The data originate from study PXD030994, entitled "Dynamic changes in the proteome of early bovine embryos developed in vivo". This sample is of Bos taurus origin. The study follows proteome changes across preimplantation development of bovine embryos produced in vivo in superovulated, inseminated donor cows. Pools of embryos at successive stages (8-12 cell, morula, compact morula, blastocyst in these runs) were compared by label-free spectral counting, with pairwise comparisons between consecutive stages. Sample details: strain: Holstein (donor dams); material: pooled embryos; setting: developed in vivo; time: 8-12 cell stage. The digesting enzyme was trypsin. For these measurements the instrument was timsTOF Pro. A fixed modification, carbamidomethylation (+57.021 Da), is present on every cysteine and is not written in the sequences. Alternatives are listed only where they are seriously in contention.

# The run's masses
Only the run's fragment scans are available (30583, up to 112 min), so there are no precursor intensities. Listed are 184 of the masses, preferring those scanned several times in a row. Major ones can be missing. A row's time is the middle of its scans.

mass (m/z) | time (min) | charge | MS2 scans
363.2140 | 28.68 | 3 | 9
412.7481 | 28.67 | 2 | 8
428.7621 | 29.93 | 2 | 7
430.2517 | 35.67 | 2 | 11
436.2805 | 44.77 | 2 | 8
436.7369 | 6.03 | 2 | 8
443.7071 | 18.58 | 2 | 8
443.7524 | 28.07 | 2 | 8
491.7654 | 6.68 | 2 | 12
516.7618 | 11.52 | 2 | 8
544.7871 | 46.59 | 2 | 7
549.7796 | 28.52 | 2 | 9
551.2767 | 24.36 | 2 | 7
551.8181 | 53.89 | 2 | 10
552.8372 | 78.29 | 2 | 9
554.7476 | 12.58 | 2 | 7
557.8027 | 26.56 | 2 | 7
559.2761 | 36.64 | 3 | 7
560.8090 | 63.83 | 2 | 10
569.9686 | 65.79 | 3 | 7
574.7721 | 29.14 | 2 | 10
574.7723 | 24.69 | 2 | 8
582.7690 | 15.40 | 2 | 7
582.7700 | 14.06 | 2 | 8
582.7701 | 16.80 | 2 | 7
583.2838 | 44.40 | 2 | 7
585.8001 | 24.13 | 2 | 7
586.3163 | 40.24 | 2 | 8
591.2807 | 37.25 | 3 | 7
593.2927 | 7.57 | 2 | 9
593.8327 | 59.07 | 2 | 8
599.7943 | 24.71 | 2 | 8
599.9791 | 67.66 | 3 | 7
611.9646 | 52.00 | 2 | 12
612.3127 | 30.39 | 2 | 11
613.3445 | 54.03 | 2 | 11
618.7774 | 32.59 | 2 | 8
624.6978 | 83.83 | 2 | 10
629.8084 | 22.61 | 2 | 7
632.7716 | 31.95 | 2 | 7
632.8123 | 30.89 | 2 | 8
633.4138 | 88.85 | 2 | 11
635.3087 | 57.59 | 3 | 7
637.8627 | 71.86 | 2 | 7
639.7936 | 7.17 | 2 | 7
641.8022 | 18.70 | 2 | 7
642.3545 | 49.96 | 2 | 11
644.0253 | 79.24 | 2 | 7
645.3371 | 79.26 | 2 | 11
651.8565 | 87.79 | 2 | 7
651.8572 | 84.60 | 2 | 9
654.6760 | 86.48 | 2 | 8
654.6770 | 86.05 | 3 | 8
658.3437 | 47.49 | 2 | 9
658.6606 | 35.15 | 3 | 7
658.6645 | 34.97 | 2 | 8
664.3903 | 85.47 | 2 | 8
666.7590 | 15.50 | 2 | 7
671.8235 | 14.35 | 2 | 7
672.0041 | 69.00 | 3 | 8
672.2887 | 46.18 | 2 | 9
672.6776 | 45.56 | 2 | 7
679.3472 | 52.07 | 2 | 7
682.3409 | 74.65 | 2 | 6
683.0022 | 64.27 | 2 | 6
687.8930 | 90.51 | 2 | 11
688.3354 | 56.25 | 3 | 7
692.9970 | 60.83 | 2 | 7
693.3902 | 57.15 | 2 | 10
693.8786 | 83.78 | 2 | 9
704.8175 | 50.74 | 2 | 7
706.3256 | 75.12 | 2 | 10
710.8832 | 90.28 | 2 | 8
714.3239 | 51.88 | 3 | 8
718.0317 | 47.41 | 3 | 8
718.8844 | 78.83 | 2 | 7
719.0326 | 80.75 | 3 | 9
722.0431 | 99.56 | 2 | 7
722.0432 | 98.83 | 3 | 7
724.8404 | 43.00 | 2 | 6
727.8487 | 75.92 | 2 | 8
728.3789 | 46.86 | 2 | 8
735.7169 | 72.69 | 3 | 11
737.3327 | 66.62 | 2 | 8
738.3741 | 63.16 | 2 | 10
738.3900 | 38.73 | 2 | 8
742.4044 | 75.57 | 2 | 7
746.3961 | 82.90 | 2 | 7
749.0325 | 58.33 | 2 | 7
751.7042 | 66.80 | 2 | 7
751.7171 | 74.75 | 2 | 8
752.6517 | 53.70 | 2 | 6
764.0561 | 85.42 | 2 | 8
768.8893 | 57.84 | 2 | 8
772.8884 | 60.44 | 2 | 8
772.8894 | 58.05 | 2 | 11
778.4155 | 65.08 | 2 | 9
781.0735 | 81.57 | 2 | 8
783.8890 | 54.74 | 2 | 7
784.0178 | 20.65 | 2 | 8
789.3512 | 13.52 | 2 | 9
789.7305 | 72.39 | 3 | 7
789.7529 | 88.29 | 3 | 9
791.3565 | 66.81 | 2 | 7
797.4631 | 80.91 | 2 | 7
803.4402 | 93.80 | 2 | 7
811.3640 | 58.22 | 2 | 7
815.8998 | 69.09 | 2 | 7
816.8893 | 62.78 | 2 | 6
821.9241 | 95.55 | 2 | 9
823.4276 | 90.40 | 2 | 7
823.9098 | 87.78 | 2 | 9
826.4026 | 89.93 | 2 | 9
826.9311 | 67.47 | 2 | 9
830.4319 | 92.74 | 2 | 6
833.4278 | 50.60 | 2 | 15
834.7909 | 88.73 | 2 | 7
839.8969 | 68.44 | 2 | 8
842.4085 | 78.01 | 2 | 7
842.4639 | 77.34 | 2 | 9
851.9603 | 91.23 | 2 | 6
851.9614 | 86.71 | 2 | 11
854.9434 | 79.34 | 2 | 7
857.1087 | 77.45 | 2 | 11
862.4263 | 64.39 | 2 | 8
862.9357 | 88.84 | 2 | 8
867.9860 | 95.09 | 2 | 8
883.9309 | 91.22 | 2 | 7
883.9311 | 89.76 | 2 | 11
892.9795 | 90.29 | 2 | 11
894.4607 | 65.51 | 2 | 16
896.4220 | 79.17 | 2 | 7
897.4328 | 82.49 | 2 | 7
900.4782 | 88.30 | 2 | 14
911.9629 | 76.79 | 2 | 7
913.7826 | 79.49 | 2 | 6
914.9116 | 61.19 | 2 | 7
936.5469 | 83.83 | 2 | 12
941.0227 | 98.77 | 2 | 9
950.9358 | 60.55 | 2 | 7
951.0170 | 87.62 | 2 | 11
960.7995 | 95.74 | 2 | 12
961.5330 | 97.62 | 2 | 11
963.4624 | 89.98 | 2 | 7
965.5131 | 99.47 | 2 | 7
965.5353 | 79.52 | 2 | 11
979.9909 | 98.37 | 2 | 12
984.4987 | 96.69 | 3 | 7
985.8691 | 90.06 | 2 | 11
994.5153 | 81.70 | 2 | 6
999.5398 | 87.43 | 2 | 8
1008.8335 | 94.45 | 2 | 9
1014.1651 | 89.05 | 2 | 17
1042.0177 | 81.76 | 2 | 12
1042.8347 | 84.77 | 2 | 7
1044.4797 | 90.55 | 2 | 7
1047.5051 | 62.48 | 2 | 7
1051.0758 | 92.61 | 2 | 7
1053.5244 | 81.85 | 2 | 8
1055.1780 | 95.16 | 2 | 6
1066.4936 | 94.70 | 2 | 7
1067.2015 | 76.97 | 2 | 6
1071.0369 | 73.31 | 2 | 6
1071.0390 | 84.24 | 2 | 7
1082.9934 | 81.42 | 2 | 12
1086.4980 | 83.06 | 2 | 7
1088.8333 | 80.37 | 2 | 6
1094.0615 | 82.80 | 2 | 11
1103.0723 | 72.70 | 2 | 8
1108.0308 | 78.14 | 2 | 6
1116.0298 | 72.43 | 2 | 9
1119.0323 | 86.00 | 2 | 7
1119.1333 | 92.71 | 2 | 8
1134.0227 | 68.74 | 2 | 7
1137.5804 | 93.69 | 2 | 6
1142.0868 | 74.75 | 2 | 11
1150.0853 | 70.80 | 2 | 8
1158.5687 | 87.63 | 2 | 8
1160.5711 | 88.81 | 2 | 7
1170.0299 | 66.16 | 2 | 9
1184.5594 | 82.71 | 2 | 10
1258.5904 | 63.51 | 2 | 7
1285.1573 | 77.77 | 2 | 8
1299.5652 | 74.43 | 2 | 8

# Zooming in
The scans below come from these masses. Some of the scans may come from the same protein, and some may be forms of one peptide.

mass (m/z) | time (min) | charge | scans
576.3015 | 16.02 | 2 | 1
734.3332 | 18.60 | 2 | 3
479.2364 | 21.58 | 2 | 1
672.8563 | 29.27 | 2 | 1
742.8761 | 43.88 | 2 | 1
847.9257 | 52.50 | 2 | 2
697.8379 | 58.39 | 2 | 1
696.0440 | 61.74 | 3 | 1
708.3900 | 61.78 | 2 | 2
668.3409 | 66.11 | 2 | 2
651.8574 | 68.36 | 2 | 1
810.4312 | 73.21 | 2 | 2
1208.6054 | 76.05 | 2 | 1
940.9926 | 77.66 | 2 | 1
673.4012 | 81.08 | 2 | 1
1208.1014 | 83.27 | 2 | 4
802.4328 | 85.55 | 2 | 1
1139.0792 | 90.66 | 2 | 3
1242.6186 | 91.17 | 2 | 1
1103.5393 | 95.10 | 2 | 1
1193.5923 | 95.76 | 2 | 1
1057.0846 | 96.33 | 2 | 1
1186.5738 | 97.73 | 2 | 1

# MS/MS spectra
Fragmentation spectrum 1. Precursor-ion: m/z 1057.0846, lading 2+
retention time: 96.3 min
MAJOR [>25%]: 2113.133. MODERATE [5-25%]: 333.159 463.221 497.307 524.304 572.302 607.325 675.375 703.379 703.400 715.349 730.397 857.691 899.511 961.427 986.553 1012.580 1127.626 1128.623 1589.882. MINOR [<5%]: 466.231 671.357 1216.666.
What each peak is:
* 703.400 = y7
* 899.511 = y9
* 1127.626 = y11
* 1589.882 = y15
* 524.304 = b5
* 986.553 = b9
* 572.302 = internal PDVLF
Candidate sequences:
#1 VPDVLFTTIDLPVDATVIGK (confidence 60%)

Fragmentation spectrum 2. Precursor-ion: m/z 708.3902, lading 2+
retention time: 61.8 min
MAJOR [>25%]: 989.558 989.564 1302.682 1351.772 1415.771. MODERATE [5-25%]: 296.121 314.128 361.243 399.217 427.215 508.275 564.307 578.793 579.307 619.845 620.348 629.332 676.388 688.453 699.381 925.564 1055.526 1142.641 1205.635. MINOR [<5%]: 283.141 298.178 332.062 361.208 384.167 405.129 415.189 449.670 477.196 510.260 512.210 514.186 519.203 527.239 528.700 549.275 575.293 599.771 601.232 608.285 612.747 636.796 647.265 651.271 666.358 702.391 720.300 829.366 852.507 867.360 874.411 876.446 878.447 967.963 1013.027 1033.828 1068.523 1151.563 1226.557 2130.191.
What each peak is:
* 361.243 = y3
* 688.453 = y6
* 989.564 = y9
* 1205.635 = y11
* 1302.682 = y12
* 298.178 = b3
* 427.215 = b4
* 829.366 = b8
* 1055.526 = b10
* 925.564 = y9-CH4SO
* 399.217 = a4
* 676.388 = p-CH4SO++
* 699.381 = p-H2O++
* 1415.771 = p
Candidate sequences:
#1 LPSEPGM(+15.99)TLLTIK (confidence 99%)
Apparently also in the isolation window: TVM(+15.99)ENFVAFVDK, charge 2, m/z 708.34; its peaks: y3 361.208, b4 477.196, y4 508.275, y5 579.307, y9 1068.523

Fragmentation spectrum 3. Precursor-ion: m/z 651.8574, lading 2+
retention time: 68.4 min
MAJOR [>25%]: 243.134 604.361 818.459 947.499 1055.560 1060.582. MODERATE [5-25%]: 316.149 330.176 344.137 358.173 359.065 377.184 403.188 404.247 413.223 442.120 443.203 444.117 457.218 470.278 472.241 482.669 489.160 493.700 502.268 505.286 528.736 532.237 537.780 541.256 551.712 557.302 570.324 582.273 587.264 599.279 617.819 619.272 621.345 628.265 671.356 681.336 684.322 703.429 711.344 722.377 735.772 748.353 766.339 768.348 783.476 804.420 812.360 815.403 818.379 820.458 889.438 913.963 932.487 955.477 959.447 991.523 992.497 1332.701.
What each peak is:
* 404.247 = y4
* 505.286 = y5
* 604.361 = y6
* 703.429 = y7
* 818.459 = y8
* 947.499 = y9
* 1060.582 = y10
* 243.134 = b2
* 582.273 = b5-H2O
* 681.336 = b6-H2O
Candidate sequences:
#1 EILEDVVTSAVK (confidence 99%)

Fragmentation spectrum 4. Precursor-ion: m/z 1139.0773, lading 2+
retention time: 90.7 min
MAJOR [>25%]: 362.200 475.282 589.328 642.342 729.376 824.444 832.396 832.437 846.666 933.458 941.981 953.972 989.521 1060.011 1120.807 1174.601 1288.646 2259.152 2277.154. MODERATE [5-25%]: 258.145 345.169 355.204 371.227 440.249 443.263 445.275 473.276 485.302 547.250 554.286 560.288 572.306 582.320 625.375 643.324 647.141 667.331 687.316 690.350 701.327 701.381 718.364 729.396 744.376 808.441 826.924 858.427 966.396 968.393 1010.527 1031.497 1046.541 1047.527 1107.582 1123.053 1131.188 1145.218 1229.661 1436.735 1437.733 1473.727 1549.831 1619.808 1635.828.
What each peak is:
* 362.200 = y3
* 475.282 = y4
* 589.328 = y5
* 718.364 = y6
* 933.458 = y8
* 1046.541 = y9
* 1174.601 = y10
* 1288.646 = y11
* 1635.828 = y14
* 953.972 = y17++
* 1010.527 = y18++
* 258.145 = b3
* 371.227 = b4
* 642.342 = b7
* 729.376 = b8
* 989.521 = b10
* 572.306 = y5-NH3
* 824.444 = b9-H2O
* 701.381 = a8
* 2277.154 = p
Candidate sequences:
#1 SGILAAESIFNQLTNENLQSK (confidence 99%)

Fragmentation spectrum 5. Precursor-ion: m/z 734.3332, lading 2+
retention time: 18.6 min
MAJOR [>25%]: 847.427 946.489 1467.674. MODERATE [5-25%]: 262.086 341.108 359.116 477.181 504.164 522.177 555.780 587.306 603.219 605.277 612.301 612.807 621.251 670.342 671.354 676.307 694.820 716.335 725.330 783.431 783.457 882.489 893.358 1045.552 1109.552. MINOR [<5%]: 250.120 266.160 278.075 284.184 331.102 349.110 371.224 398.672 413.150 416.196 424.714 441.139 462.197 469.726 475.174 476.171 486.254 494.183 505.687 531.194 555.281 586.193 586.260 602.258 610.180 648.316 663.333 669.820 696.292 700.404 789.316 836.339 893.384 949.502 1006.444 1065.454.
What each peak is:
* 587.306 = y5
* 847.427 = y7
* 946.489 = y8
* 1109.552 = y9
* 555.281 = y9++
* 612.301 = y10++
* 669.820 = y11++
* 359.116 = b3
* 522.177 = b4
* 621.251 = b5
* 266.160 = y2-H2O
* 670.342 = y6-CH4SO
* 716.335 = y6-H2O
* 783.431 = y7-CH4SO
* 882.489 = y8-CH4SO
* 1045.552 = y9-CH4SO
* 341.108 = b3-H2O
* 504.164 = b4-H2O
* 1065.454 = b9-H2O
* 494.183 = a4
* 725.330 = p-H2O++
* 612.807 = y10++ iso1
Candidate sequences:
#1 EDNYVIM(+15.99)TTTHK (confidence 99%)

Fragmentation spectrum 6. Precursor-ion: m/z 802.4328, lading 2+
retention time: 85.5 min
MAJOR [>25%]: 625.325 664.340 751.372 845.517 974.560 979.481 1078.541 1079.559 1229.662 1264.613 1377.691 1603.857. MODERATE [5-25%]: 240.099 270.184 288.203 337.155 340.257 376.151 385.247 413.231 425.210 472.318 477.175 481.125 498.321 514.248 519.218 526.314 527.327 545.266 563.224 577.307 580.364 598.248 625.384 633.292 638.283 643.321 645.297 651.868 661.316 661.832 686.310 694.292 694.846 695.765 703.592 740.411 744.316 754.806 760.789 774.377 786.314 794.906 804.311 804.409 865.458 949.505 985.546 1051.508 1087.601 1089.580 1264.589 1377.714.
What each peak is:
* 288.203 = y2
* 577.307 = y5
* 664.340 = y6
* 751.372 = y7
* 979.481 = y9
* 1078.541 = y10
* 1264.613 = y12
* 1377.714 = y13
* 340.257 = b3
* 526.314 = b5
* 625.384 = b6
* 740.411 = b7
* 1229.662 = b12
* 1603.857 = p
Candidate sequences:
#1 LLLGEVDLSSMASIR (confidence 99%)

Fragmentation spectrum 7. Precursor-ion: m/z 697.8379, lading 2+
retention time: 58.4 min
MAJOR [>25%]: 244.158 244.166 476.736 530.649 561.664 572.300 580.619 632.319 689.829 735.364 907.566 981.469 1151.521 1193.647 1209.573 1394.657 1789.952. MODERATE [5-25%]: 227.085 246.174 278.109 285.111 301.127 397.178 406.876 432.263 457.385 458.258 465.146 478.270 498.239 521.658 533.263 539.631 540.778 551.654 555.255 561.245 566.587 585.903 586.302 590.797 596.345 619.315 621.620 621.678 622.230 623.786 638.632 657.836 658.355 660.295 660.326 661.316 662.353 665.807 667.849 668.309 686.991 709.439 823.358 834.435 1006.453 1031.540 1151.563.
What each peak is:
* 244.166 = y2
* 458.258 = y4
* 572.300 = y5
* 735.364 = y6
* 834.435 = y7
* 981.469 = y8
* 1151.563 = y10
* 301.127 = b3
* 561.245 = b5
* 660.326 = b6
* 1151.521 = b10
* 632.319 = a6
Candidate sequences:
#1 WGGIM(+15.99)VYNVDPK (confidence 99%)

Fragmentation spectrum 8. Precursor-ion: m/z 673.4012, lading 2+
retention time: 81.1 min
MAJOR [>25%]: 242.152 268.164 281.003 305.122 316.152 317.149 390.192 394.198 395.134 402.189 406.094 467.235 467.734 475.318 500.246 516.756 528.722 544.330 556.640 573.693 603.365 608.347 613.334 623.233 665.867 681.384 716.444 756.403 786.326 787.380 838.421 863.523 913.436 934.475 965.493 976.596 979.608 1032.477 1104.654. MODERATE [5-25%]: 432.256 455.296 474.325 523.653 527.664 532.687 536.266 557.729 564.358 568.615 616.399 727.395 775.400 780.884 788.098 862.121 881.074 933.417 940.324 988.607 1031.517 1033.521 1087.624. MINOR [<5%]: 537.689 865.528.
What each peak is:
* 474.325 = y4
* 603.365 = y5
* 716.444 = y6
* 863.523 = y7
* 432.256 = y7++
* 976.596 = y8
* 1104.654 = y9
* 242.152 = b2
* 1087.624 = y9-NH3
* 544.330 = y9-NH3++
* 608.347 = y10-NH3++
* 613.334 = b5-NH3
Candidate sequences:
#1 LQQLFIELTLK (confidence 50%)
#2 LQQIFIELTLK (confidence 50%)
These differ only by I and L, which have the same mass.

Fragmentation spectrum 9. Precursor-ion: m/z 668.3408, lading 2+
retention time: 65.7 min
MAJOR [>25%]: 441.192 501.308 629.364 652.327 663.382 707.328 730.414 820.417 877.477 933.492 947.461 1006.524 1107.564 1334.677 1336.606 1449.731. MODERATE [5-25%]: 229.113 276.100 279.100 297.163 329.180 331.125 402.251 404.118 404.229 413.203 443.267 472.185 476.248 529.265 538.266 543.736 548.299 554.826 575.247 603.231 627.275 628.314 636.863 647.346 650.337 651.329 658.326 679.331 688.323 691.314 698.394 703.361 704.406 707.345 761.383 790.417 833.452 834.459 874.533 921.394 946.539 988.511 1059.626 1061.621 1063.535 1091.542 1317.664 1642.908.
What each peak is:
* 501.308 = y4
* 629.364 = y5
* 730.414 = y6
* 877.477 = y7
* 1006.524 = y8
* 1107.564 = y9
* 229.113 = b2
* 707.328 = b6
* 988.511 = y8-H2O
* 441.192 = b4-H2O
* 329.180 = internal TQV
* 476.248 = internal FTQV
Candidate sequences:
#1 DLTEFTQVVQR (confidence 99%)

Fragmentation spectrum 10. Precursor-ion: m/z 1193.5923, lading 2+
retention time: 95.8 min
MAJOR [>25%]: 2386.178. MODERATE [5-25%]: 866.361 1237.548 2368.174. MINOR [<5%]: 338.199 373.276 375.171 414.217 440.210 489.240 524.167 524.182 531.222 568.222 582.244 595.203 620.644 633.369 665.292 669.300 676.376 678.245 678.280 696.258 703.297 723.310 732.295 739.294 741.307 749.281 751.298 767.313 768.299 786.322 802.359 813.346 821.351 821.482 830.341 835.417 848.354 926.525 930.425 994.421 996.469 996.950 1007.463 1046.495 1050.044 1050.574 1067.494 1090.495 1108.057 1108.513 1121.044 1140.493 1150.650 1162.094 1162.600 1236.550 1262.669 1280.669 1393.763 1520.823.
What each peak is:
* 373.276 = y3
* 1150.650 = y9
* 1520.823 = y13
* 1050.044 = y19++
* 696.258 = b7
* 866.361 = b9
* 994.421 = b11
* 1236.550 = b13
* 1262.669 = y10-NH3
* 531.222 = b6-H2O
* 678.245 = b7-H2O
* 703.297 = b8-CH4SO
* 749.281 = b8-H2O
* 848.354 = b9-H2O
* 930.425 = b11-CH4SO
* 2386.178 = p
* 665.292 = internal PQFYE
Candidate sequences:
#1 TADGGFM(+15.99)AVGAIEPQFYELLIK (confidence 90%)

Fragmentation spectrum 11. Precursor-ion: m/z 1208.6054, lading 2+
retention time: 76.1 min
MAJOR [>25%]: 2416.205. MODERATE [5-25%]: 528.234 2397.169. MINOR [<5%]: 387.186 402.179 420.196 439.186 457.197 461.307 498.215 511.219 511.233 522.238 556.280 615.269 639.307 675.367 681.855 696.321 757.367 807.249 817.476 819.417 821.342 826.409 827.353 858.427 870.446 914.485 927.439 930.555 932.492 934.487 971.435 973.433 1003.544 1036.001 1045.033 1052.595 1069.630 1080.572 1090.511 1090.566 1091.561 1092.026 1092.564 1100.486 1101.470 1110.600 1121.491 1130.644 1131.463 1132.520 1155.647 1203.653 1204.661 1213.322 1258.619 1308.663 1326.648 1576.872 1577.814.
What each peak is:
* 817.476 = y7
* 932.492 = y8
* 1003.544 = y9
* 1090.566 = y10
* 1203.653 = y11
* 457.197 = b5
* 528.234 = b6
* 615.269 = b7
* 971.435 = b10
* 1100.486 = b11
* 1326.648 = b13
* 914.485 = y8-H2O
* 439.186 = b5-H2O
* 511.219 = b6-NH3
* 696.321 = b8-H2O
* 1308.663 = b13-H2O
* 2416.205 = p
* 1091.561 = y10 iso1
* 1092.564 = y10 iso2
* 1204.661 = y11 iso1
Candidate sequences:
#1 AGEAQASVEQELLSADQTQILSK (confidence 90%)

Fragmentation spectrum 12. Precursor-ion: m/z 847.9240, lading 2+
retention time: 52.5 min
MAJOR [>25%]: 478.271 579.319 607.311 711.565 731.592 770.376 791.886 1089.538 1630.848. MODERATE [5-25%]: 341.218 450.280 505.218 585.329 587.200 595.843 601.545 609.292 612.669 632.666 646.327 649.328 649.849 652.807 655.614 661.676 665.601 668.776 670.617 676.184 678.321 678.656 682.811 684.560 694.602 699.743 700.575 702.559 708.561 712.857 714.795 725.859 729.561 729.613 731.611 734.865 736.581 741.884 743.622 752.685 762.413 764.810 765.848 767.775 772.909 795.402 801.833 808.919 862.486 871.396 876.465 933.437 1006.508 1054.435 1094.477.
What each peak is:
* 649.328 = y6
* 762.413 = y7
* 341.218 = b3
* 478.271 = b4
* 607.311 = b5
* 770.376 = b6
* 933.437 = b7
* 609.292 = b10++
* 682.811 = b11++
* 585.329 = y6-CH4SO
* 725.859 = y12-NH3++
* 450.280 = a4
* 579.319 = a5
Candidate sequences:
#1 INIHEYYLGNM(+15.99)LAK (confidence 99%)

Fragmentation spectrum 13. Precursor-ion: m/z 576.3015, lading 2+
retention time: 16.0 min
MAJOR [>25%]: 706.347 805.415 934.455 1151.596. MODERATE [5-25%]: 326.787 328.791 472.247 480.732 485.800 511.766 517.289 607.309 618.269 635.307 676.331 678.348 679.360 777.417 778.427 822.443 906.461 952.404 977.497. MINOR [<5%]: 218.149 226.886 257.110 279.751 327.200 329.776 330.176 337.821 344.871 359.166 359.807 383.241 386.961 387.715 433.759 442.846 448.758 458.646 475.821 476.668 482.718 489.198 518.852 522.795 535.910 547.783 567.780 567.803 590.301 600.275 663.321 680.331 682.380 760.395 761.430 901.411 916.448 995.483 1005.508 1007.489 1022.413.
What each peak is:
* 218.149 = y2
* 517.289 = y5
* 995.483 = y9
* 359.166 = b3
* 472.247 = b4
* 635.307 = b5
* 706.347 = b6
* 805.415 = b7
* 934.455 = b8
* 1005.508 = b9
* 663.321 = y6-NH3
* 977.497 = y9-H2O
* 916.448 = b8-H2O
* 678.348 = a6
* 777.417 = a7
* 906.461 = a8
* 567.780 = p-NH3++
* 1151.596 = p
Candidate sequences:
#1 RSDLYAVEAK (confidence 99%)

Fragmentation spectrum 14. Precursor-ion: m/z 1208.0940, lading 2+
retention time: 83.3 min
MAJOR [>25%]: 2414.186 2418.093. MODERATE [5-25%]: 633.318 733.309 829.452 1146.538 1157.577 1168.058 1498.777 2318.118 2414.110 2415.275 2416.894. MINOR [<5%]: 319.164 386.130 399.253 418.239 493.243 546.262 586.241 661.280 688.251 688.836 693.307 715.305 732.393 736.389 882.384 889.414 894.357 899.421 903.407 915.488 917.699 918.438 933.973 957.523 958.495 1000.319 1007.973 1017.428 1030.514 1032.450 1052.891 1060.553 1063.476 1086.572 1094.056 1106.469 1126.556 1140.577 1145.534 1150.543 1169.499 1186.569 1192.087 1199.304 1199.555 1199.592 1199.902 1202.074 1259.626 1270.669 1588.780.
What each peak is:
* 418.239 = y4
* 633.318 = y6
* 732.393 = y7
* 829.452 = y8
* 957.523 = y9
* 1086.572 = y10
* 1157.577 = y11
* 1270.669 = y12
* 1498.777 = y14
* 915.488 = y17++
* 1094.056 = y20++
* 586.241 = b5
* 733.309 = b6
* 1032.450 = b9
* 1145.534 = b10
* 1140.577 = y11-NH3
* 715.305 = b6-H2O
* 899.421 = b8-H2O
* 1199.592 = p-NH3++
* 1146.538 = b10 iso1
Candidate sequences:
#1 EVNENFAIDLIAEQPVSQVGSR (confidence 90%)

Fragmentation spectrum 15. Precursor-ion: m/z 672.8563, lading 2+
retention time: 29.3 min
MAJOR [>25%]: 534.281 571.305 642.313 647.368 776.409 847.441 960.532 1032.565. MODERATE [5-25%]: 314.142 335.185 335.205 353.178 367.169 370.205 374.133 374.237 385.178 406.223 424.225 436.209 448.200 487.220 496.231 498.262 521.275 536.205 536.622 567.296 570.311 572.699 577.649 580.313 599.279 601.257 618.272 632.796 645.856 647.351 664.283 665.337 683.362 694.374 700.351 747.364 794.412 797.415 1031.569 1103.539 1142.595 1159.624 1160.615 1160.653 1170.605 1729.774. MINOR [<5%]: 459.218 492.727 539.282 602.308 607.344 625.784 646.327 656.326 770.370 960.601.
What each peak is:
* 335.185 = y3
* 406.223 = y4
* 534.281 = y5
* 647.368 = y6
* 776.409 = y7
* 847.441 = y8
* 424.225 = y8++
* 960.532 = y9
* 1031.569 = y10
* 1159.624 = y11
* 580.313 = y11++
* 314.142 = b3
* 385.178 = b4
* 498.262 = b5
* 1142.595 = y11-NH3
* 571.305 = y11-H2O++
* 367.169 = b4-H2O
* 1032.565 = y10 iso1
Candidate sequences:
#1 GQQALAEIQATSK (confidence 99%)

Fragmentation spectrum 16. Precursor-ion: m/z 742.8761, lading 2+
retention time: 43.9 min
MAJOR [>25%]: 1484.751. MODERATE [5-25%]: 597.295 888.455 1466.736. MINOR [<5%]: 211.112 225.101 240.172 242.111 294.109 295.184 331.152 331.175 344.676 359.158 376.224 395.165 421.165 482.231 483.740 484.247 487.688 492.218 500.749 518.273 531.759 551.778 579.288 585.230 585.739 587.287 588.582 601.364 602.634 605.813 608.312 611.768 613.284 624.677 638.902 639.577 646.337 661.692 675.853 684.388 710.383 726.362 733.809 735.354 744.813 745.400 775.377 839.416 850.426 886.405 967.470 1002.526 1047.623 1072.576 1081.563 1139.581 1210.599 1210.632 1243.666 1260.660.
What each peak is:
* 518.273 = y4
* 646.337 = y5
* 775.377 = y6
* 888.455 = y7
* 1072.576 = y9
* 1260.660 = y11
* 225.101 = b2
* 597.295 = b6
* 710.383 = b7
* 839.416 = b8
* 967.470 = b9
* 484.247 = b9++
* 1243.666 = y11-NH3
* 395.165 = b4-H2O
* 579.288 = b6-H2O
* 1484.751 = p
Candidate sequences:
#1 HSSTALLEQLEEK (confidence 99%)

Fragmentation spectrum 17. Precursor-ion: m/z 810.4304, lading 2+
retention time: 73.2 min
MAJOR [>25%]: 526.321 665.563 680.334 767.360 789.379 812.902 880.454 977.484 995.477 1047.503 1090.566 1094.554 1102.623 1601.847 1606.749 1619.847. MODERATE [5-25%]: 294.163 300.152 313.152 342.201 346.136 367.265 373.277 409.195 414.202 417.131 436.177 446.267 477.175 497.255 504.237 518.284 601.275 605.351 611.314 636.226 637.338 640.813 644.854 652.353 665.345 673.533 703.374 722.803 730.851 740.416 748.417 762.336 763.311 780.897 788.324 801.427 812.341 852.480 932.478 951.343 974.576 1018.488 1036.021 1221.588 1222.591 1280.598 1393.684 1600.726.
Against scan 6, the neutral mass is about 16.00 Da heavier. Recurring here: that scan's b5 and b7. Shifted by that mass: that scan's y6 to 680.334, y7 to 767.360, y9 to 995.477, y10 to 1094.554, y12 to 1280.598.
What each peak is:
* 446.267 = y4
* 680.334 = y6
* 767.360 = y7
* 880.454 = y8
* 995.477 = y9
* 1094.554 = y10
* 1280.598 = y12
* 640.813 = y12++
* 1393.684 = y13
* 526.321 = b5
* 740.416 = b7
* 703.374 = y7-CH4SO
* 977.484 = y9-H2O
* 801.427 = p-H2O++
* 300.152 = internal LGE
Candidate sequences:
#1 LLLGEVDLSSM(+15.99)ASIR (confidence 99%)

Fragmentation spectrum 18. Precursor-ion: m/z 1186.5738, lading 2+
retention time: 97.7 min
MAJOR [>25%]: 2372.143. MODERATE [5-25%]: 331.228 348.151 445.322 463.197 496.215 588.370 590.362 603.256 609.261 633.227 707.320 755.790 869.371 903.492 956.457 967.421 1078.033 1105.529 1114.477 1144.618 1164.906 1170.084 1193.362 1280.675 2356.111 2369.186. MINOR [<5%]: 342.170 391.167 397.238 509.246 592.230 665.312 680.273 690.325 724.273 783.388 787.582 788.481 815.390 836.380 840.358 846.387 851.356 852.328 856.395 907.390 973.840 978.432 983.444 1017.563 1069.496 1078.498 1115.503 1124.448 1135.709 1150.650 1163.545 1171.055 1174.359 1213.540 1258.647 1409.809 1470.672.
What each peak is:
* 331.228 = y3
* 588.370 = y6
* 1144.618 = y11
* 1258.647 = y12
* 348.151 = b3
* 609.261 = b5
* 967.421 = b8
* 1114.477 = b9
* 1470.672 = b12
* 592.230 = b5-NH3
* 851.356 = b7-NH3
* 2372.143 = p
Candidate sequences:
#1 AFEFNMQVFNELDQAGSLLAK (confidence 90%)

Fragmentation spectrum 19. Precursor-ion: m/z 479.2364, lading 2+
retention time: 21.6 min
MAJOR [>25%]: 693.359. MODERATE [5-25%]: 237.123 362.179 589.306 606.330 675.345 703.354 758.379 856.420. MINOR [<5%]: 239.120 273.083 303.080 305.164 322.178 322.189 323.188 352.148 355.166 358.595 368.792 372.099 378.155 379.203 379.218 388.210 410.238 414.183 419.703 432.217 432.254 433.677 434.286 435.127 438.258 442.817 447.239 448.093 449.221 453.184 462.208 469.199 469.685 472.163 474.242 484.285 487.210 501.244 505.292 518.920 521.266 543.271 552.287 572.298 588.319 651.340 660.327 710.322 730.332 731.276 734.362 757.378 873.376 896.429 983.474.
What each peak is:
* 322.189 = y2
* 379.203 = y3
* 606.330 = y5
* 693.359 = y6
* 856.420 = y7
* 352.148 = b3
* 305.164 = y2-NH3
* 362.179 = y3-NH3
* 589.306 = y5-NH3
* 675.345 = y6-H2O
* 419.703 = y7-H2O++
* 237.123 = a2
* 432.217 = internal QVGF
Candidate sequences:
#1 TYSQVGFR (confidence 90%)

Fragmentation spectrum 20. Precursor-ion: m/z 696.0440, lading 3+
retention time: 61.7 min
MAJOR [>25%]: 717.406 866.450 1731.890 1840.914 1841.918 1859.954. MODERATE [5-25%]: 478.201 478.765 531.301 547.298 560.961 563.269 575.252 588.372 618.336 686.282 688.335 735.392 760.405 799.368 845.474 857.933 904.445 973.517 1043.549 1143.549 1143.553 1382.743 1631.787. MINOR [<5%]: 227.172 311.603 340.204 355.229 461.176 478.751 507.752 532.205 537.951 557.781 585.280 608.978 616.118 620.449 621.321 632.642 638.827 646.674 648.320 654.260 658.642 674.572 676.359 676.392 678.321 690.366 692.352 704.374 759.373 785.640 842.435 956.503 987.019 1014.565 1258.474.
What each peak is:
* 547.298 = y5
* 618.336 = y6
* 717.406 = y7
* 845.474 = y8
* 973.517 = y9
* 1382.743 = y13
* 760.405 = y14++
* 1731.890 = y16
* 866.450 = y16++
* 1859.954 = y17
* 987.019 = y18++
* 227.172 = b2
* 355.229 = b3
* 704.374 = b6
* 621.321 = b11++
* 956.503 = y9-NH3
* 478.751 = y9-NH3++
* 857.933 = y16-NH3++
* 1841.918 = y17-H2O
* 676.359 = b12-H2O++
* 690.366 = p-NH3+++
* 1043.549 = p++
* 478.201 = internal QPDH
* 575.252 = internal PDHPQ
* 688.335 = internal PDHPQI
Candidate sequences:
#1 LIQPDHPQIAQQVAASLEK (confidence 99%)

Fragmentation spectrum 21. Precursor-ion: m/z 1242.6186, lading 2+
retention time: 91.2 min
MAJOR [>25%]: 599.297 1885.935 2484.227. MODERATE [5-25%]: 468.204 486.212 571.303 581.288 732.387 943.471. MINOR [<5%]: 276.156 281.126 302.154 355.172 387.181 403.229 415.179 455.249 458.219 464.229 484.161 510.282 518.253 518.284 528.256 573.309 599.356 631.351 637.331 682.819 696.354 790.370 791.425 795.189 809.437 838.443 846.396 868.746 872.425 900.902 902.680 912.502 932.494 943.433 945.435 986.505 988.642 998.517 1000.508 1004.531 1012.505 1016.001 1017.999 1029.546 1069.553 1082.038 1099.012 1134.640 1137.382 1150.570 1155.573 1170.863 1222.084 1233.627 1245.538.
What each peak is:
* 403.229 = y3
* 518.253 = y4
* 631.351 = y5
* 732.387 = y6
* 932.494 = y8
* 1885.935 = y17
* 943.471 = y17++
* 1150.570 = y21++
* 486.212 = b5
* 599.297 = b6
* 696.354 = b7
* 809.437 = b8
* 1155.573 = b12
* 986.505 = y9-NH3
* 468.204 = b5-H2O
* 581.288 = b6-H2O
* 791.425 = b8-H2O
* 458.219 = a5
* 571.303 = a6
* 1233.627 = p-H2O++
* 2484.227 = p
* 415.179 = internal LDEG
Candidate sequences:
#1 ALDEGIPITSASYYATVTLDEVR (confidence 99%)

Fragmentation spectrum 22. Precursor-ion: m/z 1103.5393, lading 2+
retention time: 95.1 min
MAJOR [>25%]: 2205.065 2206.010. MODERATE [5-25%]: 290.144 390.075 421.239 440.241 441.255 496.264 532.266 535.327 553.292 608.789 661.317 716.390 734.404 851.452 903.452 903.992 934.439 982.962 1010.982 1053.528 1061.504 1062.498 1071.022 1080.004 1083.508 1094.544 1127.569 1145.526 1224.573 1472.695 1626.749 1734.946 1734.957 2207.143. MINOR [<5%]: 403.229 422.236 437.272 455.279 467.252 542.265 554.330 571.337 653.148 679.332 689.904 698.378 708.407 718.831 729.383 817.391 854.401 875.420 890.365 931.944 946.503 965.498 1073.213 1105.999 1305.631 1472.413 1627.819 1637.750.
What each peak is:
* 290.144 = y2
* 403.229 = y3
* 532.266 = y4
* 661.317 = y5
* 903.452 = y7
* 1061.504 = y9
* 1224.573 = y10
* 1472.695 = y12
* 571.337 = b6
* 734.404 = b7
* 716.390 = b7-H2O
* 1127.569 = b10-H2O
* 1094.544 = p-H2O++
Candidate sequences:
#1 LATTALYFTYSALEEEIDR (confidence 99%)

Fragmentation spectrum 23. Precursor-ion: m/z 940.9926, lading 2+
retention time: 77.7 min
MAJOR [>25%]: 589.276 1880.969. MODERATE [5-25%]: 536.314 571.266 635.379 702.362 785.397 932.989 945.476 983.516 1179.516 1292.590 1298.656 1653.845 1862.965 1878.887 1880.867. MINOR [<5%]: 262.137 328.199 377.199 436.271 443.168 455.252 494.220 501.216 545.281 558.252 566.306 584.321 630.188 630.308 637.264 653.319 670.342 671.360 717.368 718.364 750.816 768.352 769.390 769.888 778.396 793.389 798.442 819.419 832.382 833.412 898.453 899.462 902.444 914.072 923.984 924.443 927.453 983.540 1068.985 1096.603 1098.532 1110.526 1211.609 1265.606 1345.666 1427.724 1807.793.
What each peak is:
* 536.314 = y4
* 635.379 = y5
* 798.442 = y6
* 983.516 = y8
* 1096.603 = y9
* 1211.609 = y10
* 1298.656 = y11
* 1653.845 = y14
* 455.252 = b4
* 670.342 = b6
* 898.453 = b8
* 1345.666 = b12
* 769.390 = y13-NH3++
* 653.319 = b6-NH3
* 768.352 = b7-NH3
* 1880.969 = p
* 769.888 = y13-NH3++ iso1
* 899.462 = b8 iso1
Candidate sequences:
#1 QVVQQSDLGQYVTFLR (confidence 99%)

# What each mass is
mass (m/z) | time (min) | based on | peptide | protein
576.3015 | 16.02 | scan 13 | RSDLYAVEAK | a variant or close relative of NIT2
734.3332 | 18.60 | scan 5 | EDNYVIM(+15.99)TTTHK | ERLEC1
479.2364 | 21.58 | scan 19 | TYSQVGFR | SLC25A15
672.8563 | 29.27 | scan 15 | GQQALAEIQATSK | Uncharacterized LOC507942 (A0A3Q1LUA6)
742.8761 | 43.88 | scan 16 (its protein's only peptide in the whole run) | HSSTALLEQLEEK | CEP55 (rests on one peptide)
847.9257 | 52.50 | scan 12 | INIHEYYLGNM(+15.99)LAK | ERLEC1
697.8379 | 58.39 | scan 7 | WGGIM(+15.99)VYNVDPK | PIGS
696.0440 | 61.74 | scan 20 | LIQPDHPQIAQQVAASLEK | HERC4
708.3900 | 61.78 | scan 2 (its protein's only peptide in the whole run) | LPSEPGM(+15.99)TLLTIK | AIDA (rests on one peptide)
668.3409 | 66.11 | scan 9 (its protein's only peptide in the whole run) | DLTEFTQVVQR | BSDC1 (rests on one peptide)
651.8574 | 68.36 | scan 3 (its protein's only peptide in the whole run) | EILEDVVTSAVK | ARFGEF2 (rests on one peptide)
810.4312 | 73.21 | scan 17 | LLLGEVDLSSM(+15.99)ASIR | Uncharacterized LOC507942 (A0A3Q1LUA6)
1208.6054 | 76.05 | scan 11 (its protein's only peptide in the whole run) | AGEAQASVEQELLSADQTQILSK | TMED8 (rests on one peptide)
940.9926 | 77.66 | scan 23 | QVVQQSDLGQYVTFLR | ALG2
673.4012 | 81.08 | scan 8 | LQQLFIELTLK (I or L uncertain) | MYO1C
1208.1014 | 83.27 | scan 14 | EVNENFAIDLIAEQPVSQVGSR | NDUFS6
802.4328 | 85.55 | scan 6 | LLLGEVDLSSMASIR | Uncharacterized LOC507942 (A0A3Q1LUA6)
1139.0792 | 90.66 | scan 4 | SGILAAESIFNQLTNENLQSK | ETFDH
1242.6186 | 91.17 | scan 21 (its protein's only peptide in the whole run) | ALDEGIPITSASYYATVTLDEVR | QNG1 (rests on one peptide)
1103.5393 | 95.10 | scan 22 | LATTALYFTYSALEEEIDR | HMOX2
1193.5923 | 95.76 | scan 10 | TADGGFM(+15.99)AVGAIEPQFYELLIK | AMACR
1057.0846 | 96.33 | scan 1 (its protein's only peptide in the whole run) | VPDVLFTTIDLPVDATVIGK (uncertain) | C2CD5, if the peptide is right (rests on one peptide)
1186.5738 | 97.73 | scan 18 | AFEFNMQVFNELDQAGSLLAK | HMOX2

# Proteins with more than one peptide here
- Scans 5 and 12: 2 peptides of Endoplasmic reticulum lectin (ERLEC1, A0AAA9SSZ3). These scans cover residues 63-74 and 144-157 of its 483 residues.
- Scans 6, 15 and 17: 2 peptides of Uncharacterized LOC507942 (MGC152281, A0A3Q1LUA6). These scans cover residues 86-98 and 102-116 of its 330 residues.
- Scans 18 and 22: 2 peptides of heme oxygenase (biliverdin-producing) (HMOX2, F1MTY9). These scans cover residues 89-107 and 246-266 of its 354 residues.